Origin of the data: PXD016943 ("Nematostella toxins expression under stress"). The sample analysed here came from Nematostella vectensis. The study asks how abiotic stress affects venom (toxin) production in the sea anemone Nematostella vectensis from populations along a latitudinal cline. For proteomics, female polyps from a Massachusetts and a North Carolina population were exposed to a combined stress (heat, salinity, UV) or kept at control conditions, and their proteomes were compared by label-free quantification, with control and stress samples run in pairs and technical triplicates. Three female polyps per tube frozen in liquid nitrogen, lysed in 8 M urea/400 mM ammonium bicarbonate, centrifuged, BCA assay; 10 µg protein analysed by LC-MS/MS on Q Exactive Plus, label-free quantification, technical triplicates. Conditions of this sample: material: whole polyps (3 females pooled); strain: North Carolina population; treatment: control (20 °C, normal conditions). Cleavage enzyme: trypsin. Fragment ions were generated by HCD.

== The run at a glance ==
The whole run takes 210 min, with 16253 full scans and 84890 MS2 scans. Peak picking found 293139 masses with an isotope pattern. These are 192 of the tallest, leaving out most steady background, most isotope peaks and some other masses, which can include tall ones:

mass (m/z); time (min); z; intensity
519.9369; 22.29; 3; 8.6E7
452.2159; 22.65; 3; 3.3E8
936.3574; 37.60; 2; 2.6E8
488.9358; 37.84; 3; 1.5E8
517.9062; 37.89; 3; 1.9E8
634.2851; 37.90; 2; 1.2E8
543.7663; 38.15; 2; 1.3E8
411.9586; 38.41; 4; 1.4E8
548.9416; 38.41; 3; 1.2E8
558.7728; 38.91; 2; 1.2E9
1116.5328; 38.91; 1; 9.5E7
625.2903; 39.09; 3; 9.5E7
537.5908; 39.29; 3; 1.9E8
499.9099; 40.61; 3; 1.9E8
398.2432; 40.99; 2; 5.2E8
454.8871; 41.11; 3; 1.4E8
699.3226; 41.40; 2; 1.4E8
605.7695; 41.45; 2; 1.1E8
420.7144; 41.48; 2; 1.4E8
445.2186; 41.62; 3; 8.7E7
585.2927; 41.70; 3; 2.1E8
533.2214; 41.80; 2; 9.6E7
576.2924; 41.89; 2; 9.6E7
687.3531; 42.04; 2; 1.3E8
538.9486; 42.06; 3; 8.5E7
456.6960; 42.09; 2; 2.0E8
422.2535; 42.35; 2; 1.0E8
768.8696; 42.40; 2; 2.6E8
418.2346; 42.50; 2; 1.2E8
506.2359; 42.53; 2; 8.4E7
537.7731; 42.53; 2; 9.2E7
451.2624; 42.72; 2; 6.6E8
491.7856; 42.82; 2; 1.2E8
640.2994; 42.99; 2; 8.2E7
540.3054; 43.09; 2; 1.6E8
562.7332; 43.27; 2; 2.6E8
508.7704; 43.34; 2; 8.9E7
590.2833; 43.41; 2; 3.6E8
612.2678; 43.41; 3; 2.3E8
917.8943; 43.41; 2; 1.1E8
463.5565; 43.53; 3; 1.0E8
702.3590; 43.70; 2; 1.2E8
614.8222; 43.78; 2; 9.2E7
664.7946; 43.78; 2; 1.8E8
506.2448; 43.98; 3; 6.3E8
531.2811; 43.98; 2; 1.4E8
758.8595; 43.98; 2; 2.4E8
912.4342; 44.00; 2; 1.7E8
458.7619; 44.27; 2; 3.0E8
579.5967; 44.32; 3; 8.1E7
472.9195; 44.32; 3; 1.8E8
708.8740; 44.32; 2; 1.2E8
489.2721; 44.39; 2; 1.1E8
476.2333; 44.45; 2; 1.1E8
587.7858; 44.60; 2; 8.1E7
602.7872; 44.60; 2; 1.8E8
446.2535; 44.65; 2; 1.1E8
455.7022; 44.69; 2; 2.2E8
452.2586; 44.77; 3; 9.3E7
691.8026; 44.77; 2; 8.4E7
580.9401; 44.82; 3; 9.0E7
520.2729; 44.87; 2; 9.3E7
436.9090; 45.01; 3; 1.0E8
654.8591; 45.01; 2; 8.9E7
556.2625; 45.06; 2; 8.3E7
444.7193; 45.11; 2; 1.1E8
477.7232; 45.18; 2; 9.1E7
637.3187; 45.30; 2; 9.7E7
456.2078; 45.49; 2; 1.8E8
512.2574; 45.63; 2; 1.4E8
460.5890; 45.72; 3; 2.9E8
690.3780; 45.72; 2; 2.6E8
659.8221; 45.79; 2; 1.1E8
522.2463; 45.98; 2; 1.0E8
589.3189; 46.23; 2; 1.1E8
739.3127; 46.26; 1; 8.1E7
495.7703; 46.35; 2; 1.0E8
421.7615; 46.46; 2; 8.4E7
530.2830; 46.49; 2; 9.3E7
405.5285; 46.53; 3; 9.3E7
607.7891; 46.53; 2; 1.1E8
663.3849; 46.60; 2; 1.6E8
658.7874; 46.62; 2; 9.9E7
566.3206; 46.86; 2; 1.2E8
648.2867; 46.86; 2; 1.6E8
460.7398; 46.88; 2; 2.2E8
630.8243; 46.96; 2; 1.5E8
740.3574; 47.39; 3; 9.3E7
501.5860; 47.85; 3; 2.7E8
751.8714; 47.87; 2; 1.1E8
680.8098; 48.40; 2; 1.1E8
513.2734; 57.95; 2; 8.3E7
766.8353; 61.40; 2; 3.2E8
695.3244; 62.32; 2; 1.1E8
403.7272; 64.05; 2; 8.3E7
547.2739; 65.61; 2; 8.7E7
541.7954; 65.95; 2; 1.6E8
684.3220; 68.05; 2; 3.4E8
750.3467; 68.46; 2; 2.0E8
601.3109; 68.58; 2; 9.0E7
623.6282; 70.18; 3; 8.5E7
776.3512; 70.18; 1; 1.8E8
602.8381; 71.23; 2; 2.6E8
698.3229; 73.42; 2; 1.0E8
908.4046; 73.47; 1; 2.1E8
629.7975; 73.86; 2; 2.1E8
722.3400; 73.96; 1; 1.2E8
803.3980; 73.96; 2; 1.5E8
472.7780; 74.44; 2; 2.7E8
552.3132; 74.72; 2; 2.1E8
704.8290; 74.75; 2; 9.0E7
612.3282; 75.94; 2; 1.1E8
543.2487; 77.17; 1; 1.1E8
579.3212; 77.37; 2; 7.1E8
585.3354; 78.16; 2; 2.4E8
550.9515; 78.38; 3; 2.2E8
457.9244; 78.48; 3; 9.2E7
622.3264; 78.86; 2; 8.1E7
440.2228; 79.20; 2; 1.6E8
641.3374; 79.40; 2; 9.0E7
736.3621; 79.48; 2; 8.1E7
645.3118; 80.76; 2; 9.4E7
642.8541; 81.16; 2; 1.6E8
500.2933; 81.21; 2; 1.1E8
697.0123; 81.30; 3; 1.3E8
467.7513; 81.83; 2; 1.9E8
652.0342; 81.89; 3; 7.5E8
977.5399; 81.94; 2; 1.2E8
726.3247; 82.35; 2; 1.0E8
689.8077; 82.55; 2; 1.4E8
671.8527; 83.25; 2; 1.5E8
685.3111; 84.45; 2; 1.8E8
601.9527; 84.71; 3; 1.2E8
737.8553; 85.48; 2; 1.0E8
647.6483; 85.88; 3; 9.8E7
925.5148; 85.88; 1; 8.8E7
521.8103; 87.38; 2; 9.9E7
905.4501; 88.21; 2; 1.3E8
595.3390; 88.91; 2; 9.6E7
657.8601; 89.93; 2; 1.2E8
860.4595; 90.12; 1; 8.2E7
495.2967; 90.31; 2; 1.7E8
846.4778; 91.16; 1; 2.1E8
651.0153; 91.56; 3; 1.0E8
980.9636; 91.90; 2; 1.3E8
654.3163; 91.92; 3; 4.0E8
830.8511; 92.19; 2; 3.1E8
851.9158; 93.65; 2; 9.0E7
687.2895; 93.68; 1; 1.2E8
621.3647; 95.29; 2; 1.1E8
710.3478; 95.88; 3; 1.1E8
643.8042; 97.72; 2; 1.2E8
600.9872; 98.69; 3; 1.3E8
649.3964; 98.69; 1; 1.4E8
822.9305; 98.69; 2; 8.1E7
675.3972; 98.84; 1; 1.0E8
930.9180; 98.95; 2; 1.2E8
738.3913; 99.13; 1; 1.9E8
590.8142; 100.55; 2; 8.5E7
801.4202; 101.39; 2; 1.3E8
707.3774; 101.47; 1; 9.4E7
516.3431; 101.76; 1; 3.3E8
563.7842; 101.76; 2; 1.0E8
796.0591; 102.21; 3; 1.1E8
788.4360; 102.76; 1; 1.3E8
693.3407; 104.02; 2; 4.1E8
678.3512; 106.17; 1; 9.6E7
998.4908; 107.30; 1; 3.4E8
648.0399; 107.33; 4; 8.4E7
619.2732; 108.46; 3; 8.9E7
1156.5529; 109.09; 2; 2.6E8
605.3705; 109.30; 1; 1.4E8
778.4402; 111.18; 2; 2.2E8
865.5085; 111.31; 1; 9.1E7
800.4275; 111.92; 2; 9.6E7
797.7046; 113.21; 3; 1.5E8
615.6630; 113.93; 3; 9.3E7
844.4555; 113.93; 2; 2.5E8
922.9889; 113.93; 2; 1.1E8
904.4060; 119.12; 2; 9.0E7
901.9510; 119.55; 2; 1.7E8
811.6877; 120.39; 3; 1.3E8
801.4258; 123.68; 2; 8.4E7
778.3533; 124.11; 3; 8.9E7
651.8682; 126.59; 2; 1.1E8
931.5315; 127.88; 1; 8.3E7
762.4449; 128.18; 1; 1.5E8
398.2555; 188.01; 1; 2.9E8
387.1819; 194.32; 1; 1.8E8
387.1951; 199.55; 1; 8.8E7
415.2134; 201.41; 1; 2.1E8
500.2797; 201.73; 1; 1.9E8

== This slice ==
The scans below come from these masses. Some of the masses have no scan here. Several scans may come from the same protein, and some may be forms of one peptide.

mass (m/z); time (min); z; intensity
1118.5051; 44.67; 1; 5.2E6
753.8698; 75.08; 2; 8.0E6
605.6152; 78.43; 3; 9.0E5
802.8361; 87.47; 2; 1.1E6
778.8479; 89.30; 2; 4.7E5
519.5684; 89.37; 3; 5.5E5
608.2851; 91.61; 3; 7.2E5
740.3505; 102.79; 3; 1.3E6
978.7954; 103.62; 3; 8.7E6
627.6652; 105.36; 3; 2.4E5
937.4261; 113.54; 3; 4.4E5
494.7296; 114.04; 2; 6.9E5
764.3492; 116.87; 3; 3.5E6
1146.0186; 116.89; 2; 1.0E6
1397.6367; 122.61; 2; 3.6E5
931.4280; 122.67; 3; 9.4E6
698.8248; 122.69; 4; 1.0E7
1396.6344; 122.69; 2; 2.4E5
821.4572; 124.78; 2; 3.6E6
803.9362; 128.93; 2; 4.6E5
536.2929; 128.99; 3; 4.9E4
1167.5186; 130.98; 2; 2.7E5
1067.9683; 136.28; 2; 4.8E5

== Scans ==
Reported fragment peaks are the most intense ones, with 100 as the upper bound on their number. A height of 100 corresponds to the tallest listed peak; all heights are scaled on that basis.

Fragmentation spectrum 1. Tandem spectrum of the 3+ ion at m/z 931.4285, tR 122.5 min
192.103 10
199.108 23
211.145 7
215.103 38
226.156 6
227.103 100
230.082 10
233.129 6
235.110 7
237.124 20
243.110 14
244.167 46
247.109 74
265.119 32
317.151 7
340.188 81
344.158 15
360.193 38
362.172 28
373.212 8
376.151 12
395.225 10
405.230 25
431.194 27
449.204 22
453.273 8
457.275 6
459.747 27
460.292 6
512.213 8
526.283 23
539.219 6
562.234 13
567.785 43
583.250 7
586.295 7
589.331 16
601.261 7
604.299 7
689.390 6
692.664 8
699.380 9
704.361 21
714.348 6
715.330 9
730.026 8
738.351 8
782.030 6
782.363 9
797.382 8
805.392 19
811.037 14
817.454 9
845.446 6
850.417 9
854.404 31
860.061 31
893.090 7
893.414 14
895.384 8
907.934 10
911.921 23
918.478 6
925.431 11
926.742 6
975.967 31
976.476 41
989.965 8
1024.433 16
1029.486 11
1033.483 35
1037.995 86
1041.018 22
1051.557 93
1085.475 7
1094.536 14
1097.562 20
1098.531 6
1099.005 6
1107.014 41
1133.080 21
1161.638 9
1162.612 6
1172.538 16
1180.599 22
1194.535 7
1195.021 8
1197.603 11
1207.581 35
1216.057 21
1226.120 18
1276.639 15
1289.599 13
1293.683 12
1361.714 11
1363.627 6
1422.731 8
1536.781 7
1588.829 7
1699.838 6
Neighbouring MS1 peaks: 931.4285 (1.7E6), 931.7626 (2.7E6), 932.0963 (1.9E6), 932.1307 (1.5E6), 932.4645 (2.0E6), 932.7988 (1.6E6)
Annotation: y3 405.23, y6²⁺ 395.23, y7 918.48, y7²⁺ 459.75, y9²⁺ 567.79, y14²⁺ 797.38, y15²⁺ 854.40, y16²⁺ 911.92, y17²⁺ 975.97, y18²⁺ 1033.48, y19²⁺ 1107.01, y20²⁺ 1172.54, y21²⁺ 1216.06, y21³⁺ 811.04, y22²⁺ 1289.60, y22³⁺ 860.06, b2 215.10, b3 362.17, b4 449.20, b9 1085.48, b21²⁺ 1194.54, b3-H2O 344.16, b4-H2O 431.19, b5-H2O 562.23, precursor-H2O³⁺ 925.43, y17²⁺ 13C 976.48
Shortlist: {"DVFSMFDKDNSGSIDTDELRDVMR": "99%"}
Likely also present: GGQTGEALEDFTGGLAESFDLNKNVPK, 3+, precursor 932.13. Ions: b3 243.11, y2 244.17, y4 457.28, b7 601.26, b8 714.35, y10 1161.64, y12 1361.71, y15 1588.83

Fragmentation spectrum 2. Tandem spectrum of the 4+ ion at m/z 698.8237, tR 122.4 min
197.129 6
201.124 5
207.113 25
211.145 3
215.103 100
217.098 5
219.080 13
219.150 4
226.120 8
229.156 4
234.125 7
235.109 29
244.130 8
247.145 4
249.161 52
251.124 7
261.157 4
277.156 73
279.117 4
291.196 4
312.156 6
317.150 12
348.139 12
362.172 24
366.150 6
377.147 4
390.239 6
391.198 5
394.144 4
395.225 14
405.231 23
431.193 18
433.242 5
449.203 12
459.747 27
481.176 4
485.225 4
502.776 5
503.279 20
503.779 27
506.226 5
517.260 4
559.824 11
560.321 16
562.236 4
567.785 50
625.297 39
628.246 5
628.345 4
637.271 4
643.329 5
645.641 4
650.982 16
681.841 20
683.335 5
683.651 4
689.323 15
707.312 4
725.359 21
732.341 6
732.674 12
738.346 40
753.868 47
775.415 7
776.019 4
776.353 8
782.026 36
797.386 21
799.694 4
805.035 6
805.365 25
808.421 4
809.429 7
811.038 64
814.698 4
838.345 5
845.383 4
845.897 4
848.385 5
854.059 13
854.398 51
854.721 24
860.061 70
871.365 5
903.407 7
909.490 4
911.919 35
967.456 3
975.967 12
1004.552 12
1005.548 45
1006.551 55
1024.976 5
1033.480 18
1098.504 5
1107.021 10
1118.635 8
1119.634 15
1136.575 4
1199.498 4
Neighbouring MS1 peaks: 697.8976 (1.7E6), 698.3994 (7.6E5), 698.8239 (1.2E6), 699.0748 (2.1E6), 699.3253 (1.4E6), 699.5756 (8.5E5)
Same neutral mass as scan 1, in a different charge state and at about the same time. Shared peaks include scan 1's y14²⁺, y15²⁺, y16²⁺, y17²⁺, y18²⁺, y19²⁺, y21³⁺ and y22³⁺.
Annotation: y3 405.23, y6²⁺ 395.23, y7²⁺ 459.75, y8²⁺ 517.26, y9²⁺ 567.79, y10²⁺ 625.30, y11²⁺ 681.84, y12²⁺ 725.36, y13²⁺ 753.87, y14²⁺ 797.39, y15²⁺ 854.40, y16²⁺ 911.92, y17²⁺ 975.97, y17³⁺ 650.98, y18²⁺ 1033.48, y18³⁺ 689.32, y19²⁺ 1107.02, y19³⁺ 738.35, y20³⁺ 782.03, y21³⁺ 811.04, y22³⁺ 860.06, b2 215.10, b3 362.17, b4 449.20, b10 1199.50, y15-NH3²⁺ 845.90, y16-NH3²⁺ 903.41, y17-NH3²⁺ 967.46, y18-NH3²⁺ 1024.98, y19-NH3²⁺ 1098.50, b4-H2O 431.19, b5-H2O 562.24, internal-SI 201.12, internal-FS-CO 207.11, internal-FS-H2O 217.10, internal-SM 219.08, internal-VF-CO 219.15, internal-FS 235.11, internal-DK 244.13, internal-VF 247.15, internal-MF-CO 251.12, internal-MF 279.12, internal-FSM-H2O 348.14, internal-FSM 366.15, internal-FDK 391.20, internal-MFD 394.14, internal-SMFD 481.18, internal-FDKD 506.23
Shortlist: {"DVFSMFDKDNSGSIDTDELRDVMR": "99%"}

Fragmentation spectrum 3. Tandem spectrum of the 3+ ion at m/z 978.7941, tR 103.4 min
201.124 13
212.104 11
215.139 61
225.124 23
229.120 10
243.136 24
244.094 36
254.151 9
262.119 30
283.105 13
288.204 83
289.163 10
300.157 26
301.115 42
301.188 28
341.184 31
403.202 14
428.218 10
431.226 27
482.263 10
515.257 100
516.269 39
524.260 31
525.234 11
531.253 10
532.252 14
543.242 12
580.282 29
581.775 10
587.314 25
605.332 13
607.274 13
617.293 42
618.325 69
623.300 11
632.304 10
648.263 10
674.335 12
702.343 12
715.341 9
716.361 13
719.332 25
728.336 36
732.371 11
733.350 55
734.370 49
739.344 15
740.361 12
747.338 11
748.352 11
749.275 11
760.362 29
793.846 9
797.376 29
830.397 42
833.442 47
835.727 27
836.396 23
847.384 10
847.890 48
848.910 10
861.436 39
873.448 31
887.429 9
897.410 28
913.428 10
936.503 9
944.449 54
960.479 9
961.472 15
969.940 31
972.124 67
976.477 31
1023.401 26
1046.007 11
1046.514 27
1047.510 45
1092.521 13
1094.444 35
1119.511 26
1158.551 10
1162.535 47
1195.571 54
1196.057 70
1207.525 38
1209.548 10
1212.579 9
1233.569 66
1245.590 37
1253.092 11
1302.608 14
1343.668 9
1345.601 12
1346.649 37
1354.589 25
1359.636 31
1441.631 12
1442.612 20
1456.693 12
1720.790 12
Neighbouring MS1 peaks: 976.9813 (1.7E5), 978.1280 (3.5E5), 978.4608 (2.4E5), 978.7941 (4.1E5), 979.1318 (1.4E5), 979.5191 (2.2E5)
Annotation: y2 288.20, y6 618.33, y7 733.35, y8 861.44, y8²⁺ 431.23, y9 976.48, y10 1047.51, y10²⁺ 524.26, y11 1162.54, y11²⁺ 581.78, y12 1233.57, y12²⁺ 617.29, y13 1346.65, y14²⁺ 739.34, y16 1720.79, y19²⁺ 1046.01, y22²⁺ 1195.57, y25²⁺ 1345.60, y25³⁺ 897.41, b2 243.14, b3 300.16, b5 543.24, b11 1212.58, b13²⁺ 728.34, b14²⁺ 793.85, y4-NH3²⁺ 229.12, y7-H2O 715.34, y10-H2O²⁺ 515.26, b2-H2O 225.12, b5-H2O 525.23, b13-H2O²⁺ 719.33, b18-H2O²⁺ 969.94, a2 215.14, precursor-H2O³⁺ 972.12, internal-NP 212.10, internal-EN 244.09, internal-GEN-H2O 283.11, internal-GEN 301.12, internal-PSDK 428.22, y19²⁺ 13C 1046.51
Shortlist: {"ELGENPSDKEIQDMIADADKDGSGEIR picked at isotope +2": "99%"}

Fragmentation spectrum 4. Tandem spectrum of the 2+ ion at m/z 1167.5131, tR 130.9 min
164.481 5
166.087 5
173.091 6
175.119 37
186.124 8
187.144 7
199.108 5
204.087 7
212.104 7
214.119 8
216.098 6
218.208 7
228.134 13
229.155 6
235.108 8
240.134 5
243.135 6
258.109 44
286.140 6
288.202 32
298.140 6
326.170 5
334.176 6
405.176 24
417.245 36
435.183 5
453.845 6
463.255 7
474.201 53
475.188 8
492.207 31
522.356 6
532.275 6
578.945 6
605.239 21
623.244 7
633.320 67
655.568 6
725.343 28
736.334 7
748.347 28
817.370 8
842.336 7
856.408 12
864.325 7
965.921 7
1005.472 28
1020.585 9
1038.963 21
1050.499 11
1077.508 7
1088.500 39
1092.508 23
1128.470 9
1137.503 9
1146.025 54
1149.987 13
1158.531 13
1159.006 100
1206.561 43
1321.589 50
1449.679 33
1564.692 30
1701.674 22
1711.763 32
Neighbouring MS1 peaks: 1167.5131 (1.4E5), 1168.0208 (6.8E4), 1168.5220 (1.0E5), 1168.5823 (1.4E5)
Annotation: y1 175.12, y2 288.20, y3 417.25, y4 532.28, y5 633.32, y6 748.35, y9 1005.47, y10 1092.51, y11 1206.56, y12 1321.59, y13 1449.68, y13²⁺ 725.34, y14 1564.69, y15 1711.76, y15²⁺ 856.41, y18²⁺ 1038.96, y19²⁺ 1088.50, b2 258.11, b3 405.18, b4 492.21, b5 623.24, b9 1128.47, b15 1701.67, b4-H2O 474.20, b5-H2O 605.24, b15-H2O²⁺ 842.34, precursor-NH3²⁺ 1159.01, internal-FS 235.11, internal-EL 243.14, internal-VFS 334.18
Shortlist: {"(carb)-DVFSMFDKDNSGSIDTDELR": "85%"}

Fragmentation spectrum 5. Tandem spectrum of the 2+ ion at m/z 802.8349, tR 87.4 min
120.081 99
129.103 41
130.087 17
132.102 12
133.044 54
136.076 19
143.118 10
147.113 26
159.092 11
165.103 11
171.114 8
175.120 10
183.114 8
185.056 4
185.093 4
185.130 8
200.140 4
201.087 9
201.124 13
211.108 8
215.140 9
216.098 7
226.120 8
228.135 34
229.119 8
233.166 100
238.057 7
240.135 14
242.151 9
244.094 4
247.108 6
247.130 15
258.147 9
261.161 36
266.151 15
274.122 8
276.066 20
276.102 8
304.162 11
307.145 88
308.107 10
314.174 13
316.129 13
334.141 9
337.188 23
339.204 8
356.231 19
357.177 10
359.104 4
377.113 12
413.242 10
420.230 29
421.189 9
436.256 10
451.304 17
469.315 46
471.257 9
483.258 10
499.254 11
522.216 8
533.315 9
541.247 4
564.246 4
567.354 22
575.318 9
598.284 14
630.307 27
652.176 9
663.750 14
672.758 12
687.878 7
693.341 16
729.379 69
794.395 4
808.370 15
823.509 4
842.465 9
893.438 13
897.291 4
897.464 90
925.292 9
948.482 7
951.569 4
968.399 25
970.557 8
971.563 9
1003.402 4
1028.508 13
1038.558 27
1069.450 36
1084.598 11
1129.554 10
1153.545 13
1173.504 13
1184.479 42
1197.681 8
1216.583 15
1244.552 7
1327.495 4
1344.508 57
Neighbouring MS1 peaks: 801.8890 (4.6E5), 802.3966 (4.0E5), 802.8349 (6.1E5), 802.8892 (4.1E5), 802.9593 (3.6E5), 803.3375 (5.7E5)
Annotation: y1 147.11, y2 307.15, y3 420.23, y4 533.32, y5 693.34, y6 808.37, y7 968.40, y8 1069.45, y9 1184.48, y10 1344.51, y10²⁺ 672.76, b2 261.16, b3 421.19, y1-H2O 129.10, y1-NH3 130.09, y10-NH3 1327.50, y10-H2O²⁺ 663.75, a2 233.17, internal-C(cam)DT-H2O 359.10, internal-C(cam)DT 377.11, immonium F 120.08, immonium C(cam) 133.04
Shortlist: {"LFC(cam)DTC(cam)DC(cam)LIC(cam)K": "99%"}

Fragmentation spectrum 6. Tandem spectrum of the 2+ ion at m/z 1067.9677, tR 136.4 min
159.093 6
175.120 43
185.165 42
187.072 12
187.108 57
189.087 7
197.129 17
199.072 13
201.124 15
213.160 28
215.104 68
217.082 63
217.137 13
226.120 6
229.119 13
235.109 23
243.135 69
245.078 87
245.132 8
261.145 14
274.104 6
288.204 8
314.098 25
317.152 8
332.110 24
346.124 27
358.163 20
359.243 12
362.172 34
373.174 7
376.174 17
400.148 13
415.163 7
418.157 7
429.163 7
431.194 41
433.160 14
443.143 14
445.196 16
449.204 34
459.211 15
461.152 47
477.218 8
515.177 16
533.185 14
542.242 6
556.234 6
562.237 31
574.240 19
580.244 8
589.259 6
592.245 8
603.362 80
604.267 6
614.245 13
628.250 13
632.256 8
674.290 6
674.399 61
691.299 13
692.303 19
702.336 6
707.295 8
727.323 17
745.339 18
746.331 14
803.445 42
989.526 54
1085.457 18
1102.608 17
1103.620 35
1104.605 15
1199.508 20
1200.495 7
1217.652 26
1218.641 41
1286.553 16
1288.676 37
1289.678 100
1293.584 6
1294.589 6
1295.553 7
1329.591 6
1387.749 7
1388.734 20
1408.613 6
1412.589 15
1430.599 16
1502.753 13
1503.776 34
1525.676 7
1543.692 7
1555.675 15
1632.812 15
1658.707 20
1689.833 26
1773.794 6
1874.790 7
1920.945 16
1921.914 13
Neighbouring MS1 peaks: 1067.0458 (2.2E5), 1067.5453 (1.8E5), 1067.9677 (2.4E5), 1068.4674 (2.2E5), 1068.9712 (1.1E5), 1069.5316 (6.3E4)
Compared with scan 1, this peptide measures about 657.34 Da lighter. The peaks in common include scan 1's b2, b3, b4 and b9.
Annotation: y2 261.15, y3 376.17, y4 477.22, y5 592.25, y12 1293.58, y13 1408.61, y14 1555.68, b2 215.10, b3 362.17, b4 449.20, b5 580.24, b6 727.32, b9 1085.46, b10 1199.51, b11 1286.55, b13 1430.60, b14 1543.69, b15 1658.71, b17 1874.79, y2-H2O 243.14, y3-H2O 358.16, y4-H2O 459.21, y5-H2O 574.24, b4-H2O 431.19, b5-H2O 562.24, b13-H2O 1412.59, b13-NH3²⁺ 707.30, b14-H2O 1525.68, a2 187.11, internal-DTD-H2O 314.10, internal-DTD 332.11, internal-TDE 346.12, internal-GSID 373.17, internal-IDTD 445.20, internal-DTDE 461.15, y12 13C 1294.59
Shortlist: {"DVFSMFDKDNSGSIDTDEL": "99%"}

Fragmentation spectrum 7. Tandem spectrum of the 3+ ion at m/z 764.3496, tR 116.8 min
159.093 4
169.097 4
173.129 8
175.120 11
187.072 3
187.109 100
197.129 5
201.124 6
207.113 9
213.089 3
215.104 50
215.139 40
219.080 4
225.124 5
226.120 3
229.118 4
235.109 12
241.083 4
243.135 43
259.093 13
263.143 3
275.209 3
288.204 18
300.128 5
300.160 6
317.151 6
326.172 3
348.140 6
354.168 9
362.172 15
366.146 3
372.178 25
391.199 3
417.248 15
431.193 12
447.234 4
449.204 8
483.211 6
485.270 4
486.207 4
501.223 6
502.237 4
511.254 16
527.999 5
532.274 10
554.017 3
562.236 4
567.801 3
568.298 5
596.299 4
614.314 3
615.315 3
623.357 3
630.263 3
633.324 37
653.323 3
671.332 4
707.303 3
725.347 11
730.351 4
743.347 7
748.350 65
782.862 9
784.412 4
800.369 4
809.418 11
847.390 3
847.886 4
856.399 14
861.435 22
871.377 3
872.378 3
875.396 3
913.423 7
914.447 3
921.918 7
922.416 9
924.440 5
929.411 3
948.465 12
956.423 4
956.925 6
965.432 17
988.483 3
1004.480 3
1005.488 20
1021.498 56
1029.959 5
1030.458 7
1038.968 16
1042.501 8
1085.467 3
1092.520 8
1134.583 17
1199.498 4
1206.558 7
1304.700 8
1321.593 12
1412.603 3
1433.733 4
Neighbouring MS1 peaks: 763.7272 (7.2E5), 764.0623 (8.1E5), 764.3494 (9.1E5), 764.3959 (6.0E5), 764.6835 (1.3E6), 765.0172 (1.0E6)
Compared with scan 4, the neutral mass is about 42.98 Da lighter. The peaks in common include that scan's y6, y9, y10, y11, y12, y13²⁺, y15²⁺ and y18²⁺. Moved by the same mass: scan 4's b9 to 1085.47.
Annotation: y1 175.12, y2 288.20, y3 417.25, y4 532.27, y5 633.32, y6 748.35, y7 861.44, y8 948.47, y9 1005.49, y10 1092.52, y11 1206.56, y12 1321.59, y13²⁺ 725.35, y14²⁺ 782.86, y15²⁺ 856.40, y16²⁺ 921.92, y17²⁺ 965.43, y18²⁺ 1038.97, b2 215.10, b3 362.17, b4 449.20, b9 1085.47, b10 1199.50, y5-H2O 615.32, y15-H2O²⁺ 847.39, y15-NH3²⁺ 847.89, y17-H2O²⁺ 956.42, y17-NH3²⁺ 956.93, y18-H2O²⁺ 1029.96, y18-NH3²⁺ 1030.46, b4-H2O 431.19, b5-H2O 562.24, b16-H2O²⁺ 871.38, a2 187.11, internal-SI-CO 173.13, internal-SI 201.12, internal-FS-CO 207.11, internal-SM 219.08, internal-ID 229.12, internal-FS 235.11, internal-FDK 391.20, y16²⁺ 13C 922.42
Shortlist: {"DVFSMFDKDNSGSIDTDELR": "99%"}
Likely also present: IEELEELEGILPDGENSFKK, 3+, precursor 763.73. Ions: b2 243.14, y2 275.21, b3 372.18, y5 623.36, b6 743.35, y7 809.42, y8 924.44, y9 1021.50, b9 1042.50, y10 1134.58, y13 1433.73

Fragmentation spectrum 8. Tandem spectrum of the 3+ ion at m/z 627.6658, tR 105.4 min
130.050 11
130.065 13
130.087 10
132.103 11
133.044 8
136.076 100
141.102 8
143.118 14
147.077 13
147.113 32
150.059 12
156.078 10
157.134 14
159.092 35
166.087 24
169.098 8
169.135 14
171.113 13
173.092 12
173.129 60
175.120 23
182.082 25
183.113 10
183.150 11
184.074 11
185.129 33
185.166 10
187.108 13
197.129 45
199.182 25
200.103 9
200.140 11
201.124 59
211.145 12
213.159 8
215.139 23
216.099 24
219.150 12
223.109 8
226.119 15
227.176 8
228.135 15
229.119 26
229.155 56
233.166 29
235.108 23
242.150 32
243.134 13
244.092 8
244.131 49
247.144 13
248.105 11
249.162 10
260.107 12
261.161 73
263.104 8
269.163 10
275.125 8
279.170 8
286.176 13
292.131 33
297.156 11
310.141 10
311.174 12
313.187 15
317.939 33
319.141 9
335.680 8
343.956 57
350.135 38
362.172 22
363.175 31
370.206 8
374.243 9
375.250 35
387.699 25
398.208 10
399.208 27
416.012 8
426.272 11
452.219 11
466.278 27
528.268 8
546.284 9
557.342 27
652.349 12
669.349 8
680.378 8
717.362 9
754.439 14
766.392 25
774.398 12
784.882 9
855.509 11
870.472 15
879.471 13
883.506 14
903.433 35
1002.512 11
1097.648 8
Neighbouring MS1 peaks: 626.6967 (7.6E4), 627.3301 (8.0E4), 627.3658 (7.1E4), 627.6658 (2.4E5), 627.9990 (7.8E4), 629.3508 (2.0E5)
Annotation: y1 147.11, y6 652.35, y7 766.39, y8 879.47, b2 275.13, b5 546.28, b7 774.40, b7²⁺ 387.70, b8 903.43, b8²⁺ 452.22, b9 1002.51, y1-NH3 130.09, b5-H2O 528.27
Shortlist: {"HHIASLDEVLNGGFIMK": "90%"}

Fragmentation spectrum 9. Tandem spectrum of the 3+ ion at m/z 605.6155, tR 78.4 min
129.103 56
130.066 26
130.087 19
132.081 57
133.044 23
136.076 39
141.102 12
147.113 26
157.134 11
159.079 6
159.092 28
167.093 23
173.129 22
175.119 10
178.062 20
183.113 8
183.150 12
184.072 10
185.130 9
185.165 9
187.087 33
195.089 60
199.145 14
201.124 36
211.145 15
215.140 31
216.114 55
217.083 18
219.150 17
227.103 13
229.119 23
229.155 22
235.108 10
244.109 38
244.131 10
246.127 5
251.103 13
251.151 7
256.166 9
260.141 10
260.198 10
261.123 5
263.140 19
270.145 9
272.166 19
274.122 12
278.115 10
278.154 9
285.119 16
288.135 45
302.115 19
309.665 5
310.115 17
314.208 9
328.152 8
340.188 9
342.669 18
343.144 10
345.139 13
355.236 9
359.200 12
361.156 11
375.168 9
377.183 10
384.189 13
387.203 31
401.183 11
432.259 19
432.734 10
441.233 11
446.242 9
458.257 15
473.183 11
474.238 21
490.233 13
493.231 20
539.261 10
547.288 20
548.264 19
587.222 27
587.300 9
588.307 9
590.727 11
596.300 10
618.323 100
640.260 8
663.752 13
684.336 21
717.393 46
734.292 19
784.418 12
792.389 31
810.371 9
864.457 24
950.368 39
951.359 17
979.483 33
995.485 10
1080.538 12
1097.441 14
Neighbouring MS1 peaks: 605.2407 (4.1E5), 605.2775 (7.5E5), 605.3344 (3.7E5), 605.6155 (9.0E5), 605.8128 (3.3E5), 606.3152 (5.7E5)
Annotation: y1 147.11, y3 432.26, y4 547.29, y5 618.32, y5²⁺ 309.67, y6 717.39, y6²⁺ 359.20, y7 864.46, y7²⁺ 432.73, y8 979.48, y9 1080.54, y13²⁺ 810.37, b2 195.09, b3 310.12, b4 473.18, b5 587.22, b6 734.29, b8 950.37, b9 1097.44, y1-H2O 129.10, y1-NH3 130.09, a2 167.09, internal-DRE 401.18, immonium Y 136.08
Shortlist: {"GHDYNFTDFVADREK picked at isotope +1": "99%"}

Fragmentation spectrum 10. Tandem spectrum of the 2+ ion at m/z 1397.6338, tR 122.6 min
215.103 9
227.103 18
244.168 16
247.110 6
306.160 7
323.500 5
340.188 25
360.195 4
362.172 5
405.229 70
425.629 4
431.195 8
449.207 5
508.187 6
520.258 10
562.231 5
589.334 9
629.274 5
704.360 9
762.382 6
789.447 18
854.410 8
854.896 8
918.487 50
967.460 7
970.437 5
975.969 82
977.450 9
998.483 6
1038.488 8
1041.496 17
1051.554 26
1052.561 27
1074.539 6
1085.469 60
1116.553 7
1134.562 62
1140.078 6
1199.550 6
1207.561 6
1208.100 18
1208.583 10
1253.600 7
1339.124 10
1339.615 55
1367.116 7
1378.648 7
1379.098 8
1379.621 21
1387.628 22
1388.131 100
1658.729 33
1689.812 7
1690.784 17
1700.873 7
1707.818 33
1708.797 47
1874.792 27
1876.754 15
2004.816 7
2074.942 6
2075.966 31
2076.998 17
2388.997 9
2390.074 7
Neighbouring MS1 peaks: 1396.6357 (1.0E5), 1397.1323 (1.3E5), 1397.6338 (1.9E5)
Annotation: y2 306.16, y3 405.23, y4 520.26, y6 789.45, y7 918.49, y9 1134.56, y15 1707.82, y15²⁺ 854.41, y17²⁺ 975.97, y23²⁺ 1339.12, b2 215.10, b3 362.17, b4 449.21, b8 970.44, b9 1085.47, b15 1658.73, b17 1874.79, y9-H2O 1116.55, y15-H2O 1689.81, y15-NH3 1690.78, y17-NH3²⁺ 967.46, y21-NH3²⁺ 1207.56, b4-H2O 431.20, b5-H2O 562.23, precursor-H2O²⁺ 1387.63, precursor-NH3²⁺ 1388.13, y23²⁺ 13C 1339.62
Shortlist: {"DVFSMFDKDNSGSIDTDELRDVMR picked at isotope +2": "90%"}

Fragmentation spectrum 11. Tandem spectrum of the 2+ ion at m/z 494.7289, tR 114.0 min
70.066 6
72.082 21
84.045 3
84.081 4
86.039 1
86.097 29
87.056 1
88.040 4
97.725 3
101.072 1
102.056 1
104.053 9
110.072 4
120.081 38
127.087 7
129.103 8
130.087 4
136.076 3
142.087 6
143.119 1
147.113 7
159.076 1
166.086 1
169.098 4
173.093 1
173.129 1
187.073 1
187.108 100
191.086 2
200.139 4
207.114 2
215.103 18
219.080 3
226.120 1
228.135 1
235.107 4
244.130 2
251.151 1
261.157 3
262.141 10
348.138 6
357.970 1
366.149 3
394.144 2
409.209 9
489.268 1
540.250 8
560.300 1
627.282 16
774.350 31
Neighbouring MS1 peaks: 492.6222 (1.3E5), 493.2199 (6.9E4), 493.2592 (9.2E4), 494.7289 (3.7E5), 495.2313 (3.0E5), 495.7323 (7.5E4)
Against scan 6, the neutral mass is about 1146.48 Da lighter. The peaks in common include scan 6's b2. Shifted by that mass: that scan's y13 to 262.14 (y2 here), y14 to 409.21 (y3 here).
Annotation: y1 147.11, y2 262.14, y3 409.21, y4 540.25, y5 627.28, y6 774.35, b2 215.10, y1-H2O 129.10, y1-NH3 130.09, y2-H2O 244.13, a1 88.04, a2 187.11, internal-SM-CO 191.09, internal-FS-CO 207.11, internal-SM 219.08, internal-FS 235.11, internal-FSM-H2O 348.14, internal-FSM 366.15, internal-MFD 394.14, immonium V 72.08, immonium K-NH3 84.08, immonium M 104.05, immonium F 120.08
Shortlist: {"DVFSMFDK": "99%"}

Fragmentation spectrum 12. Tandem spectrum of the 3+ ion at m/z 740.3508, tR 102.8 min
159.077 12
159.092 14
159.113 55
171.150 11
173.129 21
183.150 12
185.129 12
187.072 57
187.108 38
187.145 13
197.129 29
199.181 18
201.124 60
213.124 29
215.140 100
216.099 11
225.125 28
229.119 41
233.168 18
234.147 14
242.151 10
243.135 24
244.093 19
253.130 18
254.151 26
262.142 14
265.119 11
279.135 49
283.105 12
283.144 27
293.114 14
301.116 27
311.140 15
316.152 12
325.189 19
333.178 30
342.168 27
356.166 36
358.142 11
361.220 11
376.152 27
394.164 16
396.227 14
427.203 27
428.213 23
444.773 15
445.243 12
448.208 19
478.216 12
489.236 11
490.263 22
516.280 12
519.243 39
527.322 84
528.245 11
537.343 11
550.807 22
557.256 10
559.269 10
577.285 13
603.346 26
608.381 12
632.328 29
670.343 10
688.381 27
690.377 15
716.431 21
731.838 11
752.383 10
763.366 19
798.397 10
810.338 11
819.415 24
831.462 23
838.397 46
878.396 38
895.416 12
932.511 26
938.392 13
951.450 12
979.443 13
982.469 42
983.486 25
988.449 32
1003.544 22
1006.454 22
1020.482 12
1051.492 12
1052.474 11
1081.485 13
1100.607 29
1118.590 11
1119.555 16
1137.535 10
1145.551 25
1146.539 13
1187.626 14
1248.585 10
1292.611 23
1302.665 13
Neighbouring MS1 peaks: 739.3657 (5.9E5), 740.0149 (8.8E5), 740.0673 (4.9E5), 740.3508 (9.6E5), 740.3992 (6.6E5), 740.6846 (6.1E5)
Annotation: y2 262.14, y3 333.18, y4 448.21, y5 519.24, y6 632.33, y7 763.37, y8 878.40, y9 1006.45, y10 1119.56, y11 1248.59, y15²⁺ 838.40, y16²⁺ 895.42, y18²⁺ 988.45, b2 243.14, y3-NH3 316.15, y18-H2O²⁺ 979.44, b2-H2O 225.13, b10-H2O 1081.49, a2 215.14, internal-GEN-H2O 283.11, internal-GEN 301.12, internal-PSDK 428.21, internal-PSDKE 557.26, internal-PSDKEI 670.34
Shortlist: {"ELGENPSDKEIQDMIADADK picked at isotope +1": "99%"}

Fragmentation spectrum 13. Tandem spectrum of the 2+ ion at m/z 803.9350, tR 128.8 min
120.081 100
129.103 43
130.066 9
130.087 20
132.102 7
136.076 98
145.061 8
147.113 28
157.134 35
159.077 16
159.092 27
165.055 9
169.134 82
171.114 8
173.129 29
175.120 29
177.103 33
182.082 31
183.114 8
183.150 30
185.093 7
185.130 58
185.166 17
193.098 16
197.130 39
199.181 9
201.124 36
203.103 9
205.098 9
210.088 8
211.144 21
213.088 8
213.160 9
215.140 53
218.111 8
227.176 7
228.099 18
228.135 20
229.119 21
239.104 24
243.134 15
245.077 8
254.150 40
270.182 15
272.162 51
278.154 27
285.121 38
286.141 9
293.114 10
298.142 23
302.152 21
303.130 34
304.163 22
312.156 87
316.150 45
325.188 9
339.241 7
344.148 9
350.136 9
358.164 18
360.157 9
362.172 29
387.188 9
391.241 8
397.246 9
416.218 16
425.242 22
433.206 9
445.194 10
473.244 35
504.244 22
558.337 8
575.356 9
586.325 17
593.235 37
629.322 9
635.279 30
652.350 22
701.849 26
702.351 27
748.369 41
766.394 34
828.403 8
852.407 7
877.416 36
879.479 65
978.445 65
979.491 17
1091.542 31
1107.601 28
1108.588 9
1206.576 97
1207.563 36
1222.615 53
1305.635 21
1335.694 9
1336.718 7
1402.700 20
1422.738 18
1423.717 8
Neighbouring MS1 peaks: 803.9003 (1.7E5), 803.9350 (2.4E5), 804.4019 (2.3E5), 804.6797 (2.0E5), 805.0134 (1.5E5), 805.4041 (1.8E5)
Against scan 8, this peptide measures about 274.12 Da lighter. The peaks in common include that scan's y1, y6, y7 and y8. Shifted by that mass: scan 8's b5 to 272.16 (b3 here), b8 to 629.32 (b6 here).
Annotation: y1 147.11, y2 278.15, y3 391.24, y6 652.35, y7 766.39, y8 879.48, y10 1107.60, y11 1222.62, y12 1335.69, y13 1422.74, b2 185.13, b3 272.16, b6 629.32, y1-H2O 129.10, y1-NH3 130.09, b3-H2O 254.15, a2 157.13, internal-SLD-H2O 298.14, internal-SLD 316.15, internal-DEV 344.15, internal-LDE 358.16, internal-ASLD 387.19, internal-SLDE 445.19, immonium F 120.08
Shortlist: {"IASLDEVLNGGFIMK": "99%"}

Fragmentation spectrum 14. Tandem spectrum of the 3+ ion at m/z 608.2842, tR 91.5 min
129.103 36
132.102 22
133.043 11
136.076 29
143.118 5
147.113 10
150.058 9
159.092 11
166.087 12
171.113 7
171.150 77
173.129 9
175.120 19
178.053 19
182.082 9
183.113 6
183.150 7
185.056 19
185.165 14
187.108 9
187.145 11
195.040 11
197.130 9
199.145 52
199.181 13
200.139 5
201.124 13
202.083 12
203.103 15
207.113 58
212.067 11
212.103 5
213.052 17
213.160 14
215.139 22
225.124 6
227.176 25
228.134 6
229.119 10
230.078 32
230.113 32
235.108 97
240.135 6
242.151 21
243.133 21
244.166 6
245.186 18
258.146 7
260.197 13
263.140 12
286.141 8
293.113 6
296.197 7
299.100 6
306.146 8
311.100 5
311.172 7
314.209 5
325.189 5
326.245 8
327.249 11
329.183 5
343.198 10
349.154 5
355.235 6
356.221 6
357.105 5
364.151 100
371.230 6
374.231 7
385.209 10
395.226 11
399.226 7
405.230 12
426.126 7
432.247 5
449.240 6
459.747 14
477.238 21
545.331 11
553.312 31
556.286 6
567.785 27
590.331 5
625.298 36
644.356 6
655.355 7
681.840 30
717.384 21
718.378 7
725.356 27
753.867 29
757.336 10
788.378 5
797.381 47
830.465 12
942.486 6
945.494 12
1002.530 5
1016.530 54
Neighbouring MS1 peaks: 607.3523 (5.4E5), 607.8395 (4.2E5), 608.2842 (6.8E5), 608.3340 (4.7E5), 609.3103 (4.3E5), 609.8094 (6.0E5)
Compared with scan 1, this peptide measures about 969.43 Da lighter. The peaks in common include that scan's y3, y6²⁺, y7²⁺, y9²⁺ and y14²⁺.
Annotation: y1 175.12, y3 405.23, y6²⁺ 395.23, y7²⁺ 459.75, y9²⁺ 567.79, y10²⁺ 625.30, y11²⁺ 681.84, y12²⁺ 725.36, y13²⁺ 753.87, y14²⁺ 797.38, b2 230.08, y14-H2O²⁺ 788.38, b2-H2O 212.07, b2-NH3 213.05, b3-H2O 299.10, b4-NH3 357.11, a2 202.08, internal-GSI-H2O 240.14, internal-GSI 258.15
Shortlist: {"DNSGSIDTDELRDVMR": "99%"}

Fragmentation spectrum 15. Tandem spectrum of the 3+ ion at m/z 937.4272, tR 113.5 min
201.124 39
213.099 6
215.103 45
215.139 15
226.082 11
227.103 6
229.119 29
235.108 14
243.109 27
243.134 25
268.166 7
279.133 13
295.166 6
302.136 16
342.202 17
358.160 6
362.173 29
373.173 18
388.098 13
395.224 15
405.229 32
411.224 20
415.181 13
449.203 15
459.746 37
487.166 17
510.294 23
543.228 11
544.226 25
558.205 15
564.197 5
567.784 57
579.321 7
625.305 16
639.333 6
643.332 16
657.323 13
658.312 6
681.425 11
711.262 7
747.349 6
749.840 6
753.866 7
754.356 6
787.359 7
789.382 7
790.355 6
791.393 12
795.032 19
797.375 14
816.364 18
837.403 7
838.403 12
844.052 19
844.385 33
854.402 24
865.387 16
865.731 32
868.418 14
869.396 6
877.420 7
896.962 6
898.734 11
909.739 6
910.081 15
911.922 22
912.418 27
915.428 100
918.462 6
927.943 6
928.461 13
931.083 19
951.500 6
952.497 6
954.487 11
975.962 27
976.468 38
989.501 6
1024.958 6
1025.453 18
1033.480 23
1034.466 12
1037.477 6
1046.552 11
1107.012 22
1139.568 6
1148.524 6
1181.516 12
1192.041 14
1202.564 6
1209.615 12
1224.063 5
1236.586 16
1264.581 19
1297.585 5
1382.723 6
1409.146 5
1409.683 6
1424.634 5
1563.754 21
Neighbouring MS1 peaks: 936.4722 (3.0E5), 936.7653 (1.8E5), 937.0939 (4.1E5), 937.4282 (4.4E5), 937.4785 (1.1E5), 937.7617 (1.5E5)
Annotation: y3 405.23, y6²⁺ 395.22, y7²⁺ 459.75, y9²⁺ 567.78, y10²⁺ 625.31, y13²⁺ 753.87, y14²⁺ 797.38, y15²⁺ 854.40, y16²⁺ 911.92, y17²⁺ 975.96, y18²⁺ 1033.48, y19²⁺ 1107.01, y21²⁺ 1224.06, y21³⁺ 816.36, y22²⁺ 1297.59, y22³⁺ 865.39, b2 215.10, b3 362.17, b4 449.20, y18-NH3²⁺ 1024.96, y21-CH4SO²⁺ 1192.04, precursor-CH4SO³⁺ 915.43, precursor-NH3³⁺ 931.08, internal-DEL 358.16, internal-GSID 373.17, y16²⁺ 13C 912.42, y17²⁺ 13C 976.47, y18-NH3²⁺ 13C 1025.45
Shortlist: {"DVFSM(ox)FDKDNSGSIDTDELRDVMR picked at isotope +2": "99%"}

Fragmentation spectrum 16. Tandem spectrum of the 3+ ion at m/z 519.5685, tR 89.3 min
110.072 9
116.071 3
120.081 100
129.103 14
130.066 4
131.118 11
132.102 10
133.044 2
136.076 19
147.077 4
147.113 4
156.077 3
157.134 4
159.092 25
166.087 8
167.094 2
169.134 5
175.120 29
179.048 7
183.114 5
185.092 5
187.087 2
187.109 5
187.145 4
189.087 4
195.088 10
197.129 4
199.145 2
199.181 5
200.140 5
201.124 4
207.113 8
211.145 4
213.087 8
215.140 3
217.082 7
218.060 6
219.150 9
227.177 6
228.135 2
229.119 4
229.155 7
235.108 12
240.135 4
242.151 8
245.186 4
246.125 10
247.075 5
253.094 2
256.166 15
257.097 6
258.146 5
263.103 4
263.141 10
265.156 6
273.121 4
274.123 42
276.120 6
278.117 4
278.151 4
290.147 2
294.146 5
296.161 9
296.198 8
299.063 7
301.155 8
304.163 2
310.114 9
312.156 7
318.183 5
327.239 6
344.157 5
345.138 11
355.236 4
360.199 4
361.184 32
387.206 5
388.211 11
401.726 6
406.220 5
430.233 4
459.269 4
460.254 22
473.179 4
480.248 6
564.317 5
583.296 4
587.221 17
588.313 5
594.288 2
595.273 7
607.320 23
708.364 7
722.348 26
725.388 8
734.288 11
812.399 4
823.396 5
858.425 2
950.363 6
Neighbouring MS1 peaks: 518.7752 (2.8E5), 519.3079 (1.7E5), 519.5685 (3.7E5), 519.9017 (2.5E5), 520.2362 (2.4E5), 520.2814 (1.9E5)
Annotation: y1 175.12, y2 290.15, y3 361.18, y4 460.25, y5 607.32, y5²⁺ 304.16, y6 722.35, y7 823.40, b2 195.09, b3 310.11, b4 473.18, b5 587.22, b6 734.29, b8 950.36, y2-NH3 273.12, y3-NH3 344.16, a2 167.09, internal-FVA 318.18, immonium H 110.07, immonium F 120.08, immonium Y 136.08
Shortlist: {"GHDYNFTDFVADR": "99%"}

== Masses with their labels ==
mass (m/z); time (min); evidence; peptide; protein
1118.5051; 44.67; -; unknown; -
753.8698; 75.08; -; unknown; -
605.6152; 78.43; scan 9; GHDYNFTDFVADREK picked at isotope +1; Uncharacterized protein (A7RRQ3)
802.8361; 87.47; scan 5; LFC(cam)DTC(cam)DC(cam)LIC(cam)K; Uncharacterized protein (A7RRQ3)
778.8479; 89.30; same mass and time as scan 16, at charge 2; GHDYNFTDFVADR; Uncharacterized protein (A7RRQ3)
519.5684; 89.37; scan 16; GHDYNFTDFVADR; Uncharacterized protein (A7RRQ3)
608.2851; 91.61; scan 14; DNSGSIDTDELRDVMR; EF-hand domain-containing protein (A7SRU9)
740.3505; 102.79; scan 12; ELGENPSDKEIQDMIADADK picked at isotope +1; EF-hand domain-containing protein (A7SRU9)
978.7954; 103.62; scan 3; ELGENPSDKEIQDMIADADKDGSGEIR picked at isotope +2; EF-hand domain-containing protein (A7SRU9)
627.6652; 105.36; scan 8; HHIASLDEVLNGGFIMK; Uncharacterized protein (A7RRQ3)
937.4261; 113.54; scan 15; DVFSM(ox)FDKDNSGSIDTDELRDVMR picked at isotope +2; EF-hand domain-containing protein (A7SRU9)
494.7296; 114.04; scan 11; DVFSMFDK; EF-hand domain-containing protein (A7SRU9)
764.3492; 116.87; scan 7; DVFSMFDKDNSGSIDTDELR; EF-hand domain-containing protein (A7SRU9)
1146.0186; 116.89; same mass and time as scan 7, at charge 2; DVFSMFDKDNSGSIDTDELR; EF-hand domain-containing protein (A7SRU9)
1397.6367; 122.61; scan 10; DVFSMFDKDNSGSIDTDELRDVMR picked at isotope +2; EF-hand domain-containing protein (A7SRU9)
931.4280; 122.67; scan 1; DVFSMFDKDNSGSIDTDELRDVMR; EF-hand domain-containing protein (A7SRU9)
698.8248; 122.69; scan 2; DVFSMFDKDNSGSIDTDELRDVMR; EF-hand domain-containing protein (A7SRU9)
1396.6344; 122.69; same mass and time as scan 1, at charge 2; DVFSMFDKDNSGSIDTDELRDVMR; EF-hand domain-containing protein (A7SRU9)
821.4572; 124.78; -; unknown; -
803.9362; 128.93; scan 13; IASLDEVLNGGFIMK; Uncharacterized protein (A7RRQ3)
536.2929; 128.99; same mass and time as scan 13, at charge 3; IASLDEVLNGGFIMK; Uncharacterized protein (A7RRQ3)
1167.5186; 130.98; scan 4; (carb)-DVFSMFDKDNSGSIDTDELR; EF-hand domain-containing protein (A7SRU9)
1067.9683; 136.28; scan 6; DVFSMFDKDNSGSIDTDEL; EF-hand domain-containing protein (A7SRU9)

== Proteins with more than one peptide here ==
- Scans 1, 2, 3, 4, 6, 7, 10, 11, 12, 14 and 15: 7 peptides of EF-hand domain-containing protein (NEMVEDRAFT_v1g247005, A7SRU9). These scans cover residues 11-61 of its 142 residues.
- Scans 5, 8, 9, 13 and 16: 5 peptides of Uncharacterized protein (NEMVEDRAFT_v1g91305, A7RRQ3). These scans cover residues 133-149, 164-175 and 184-198 of its 270 residues.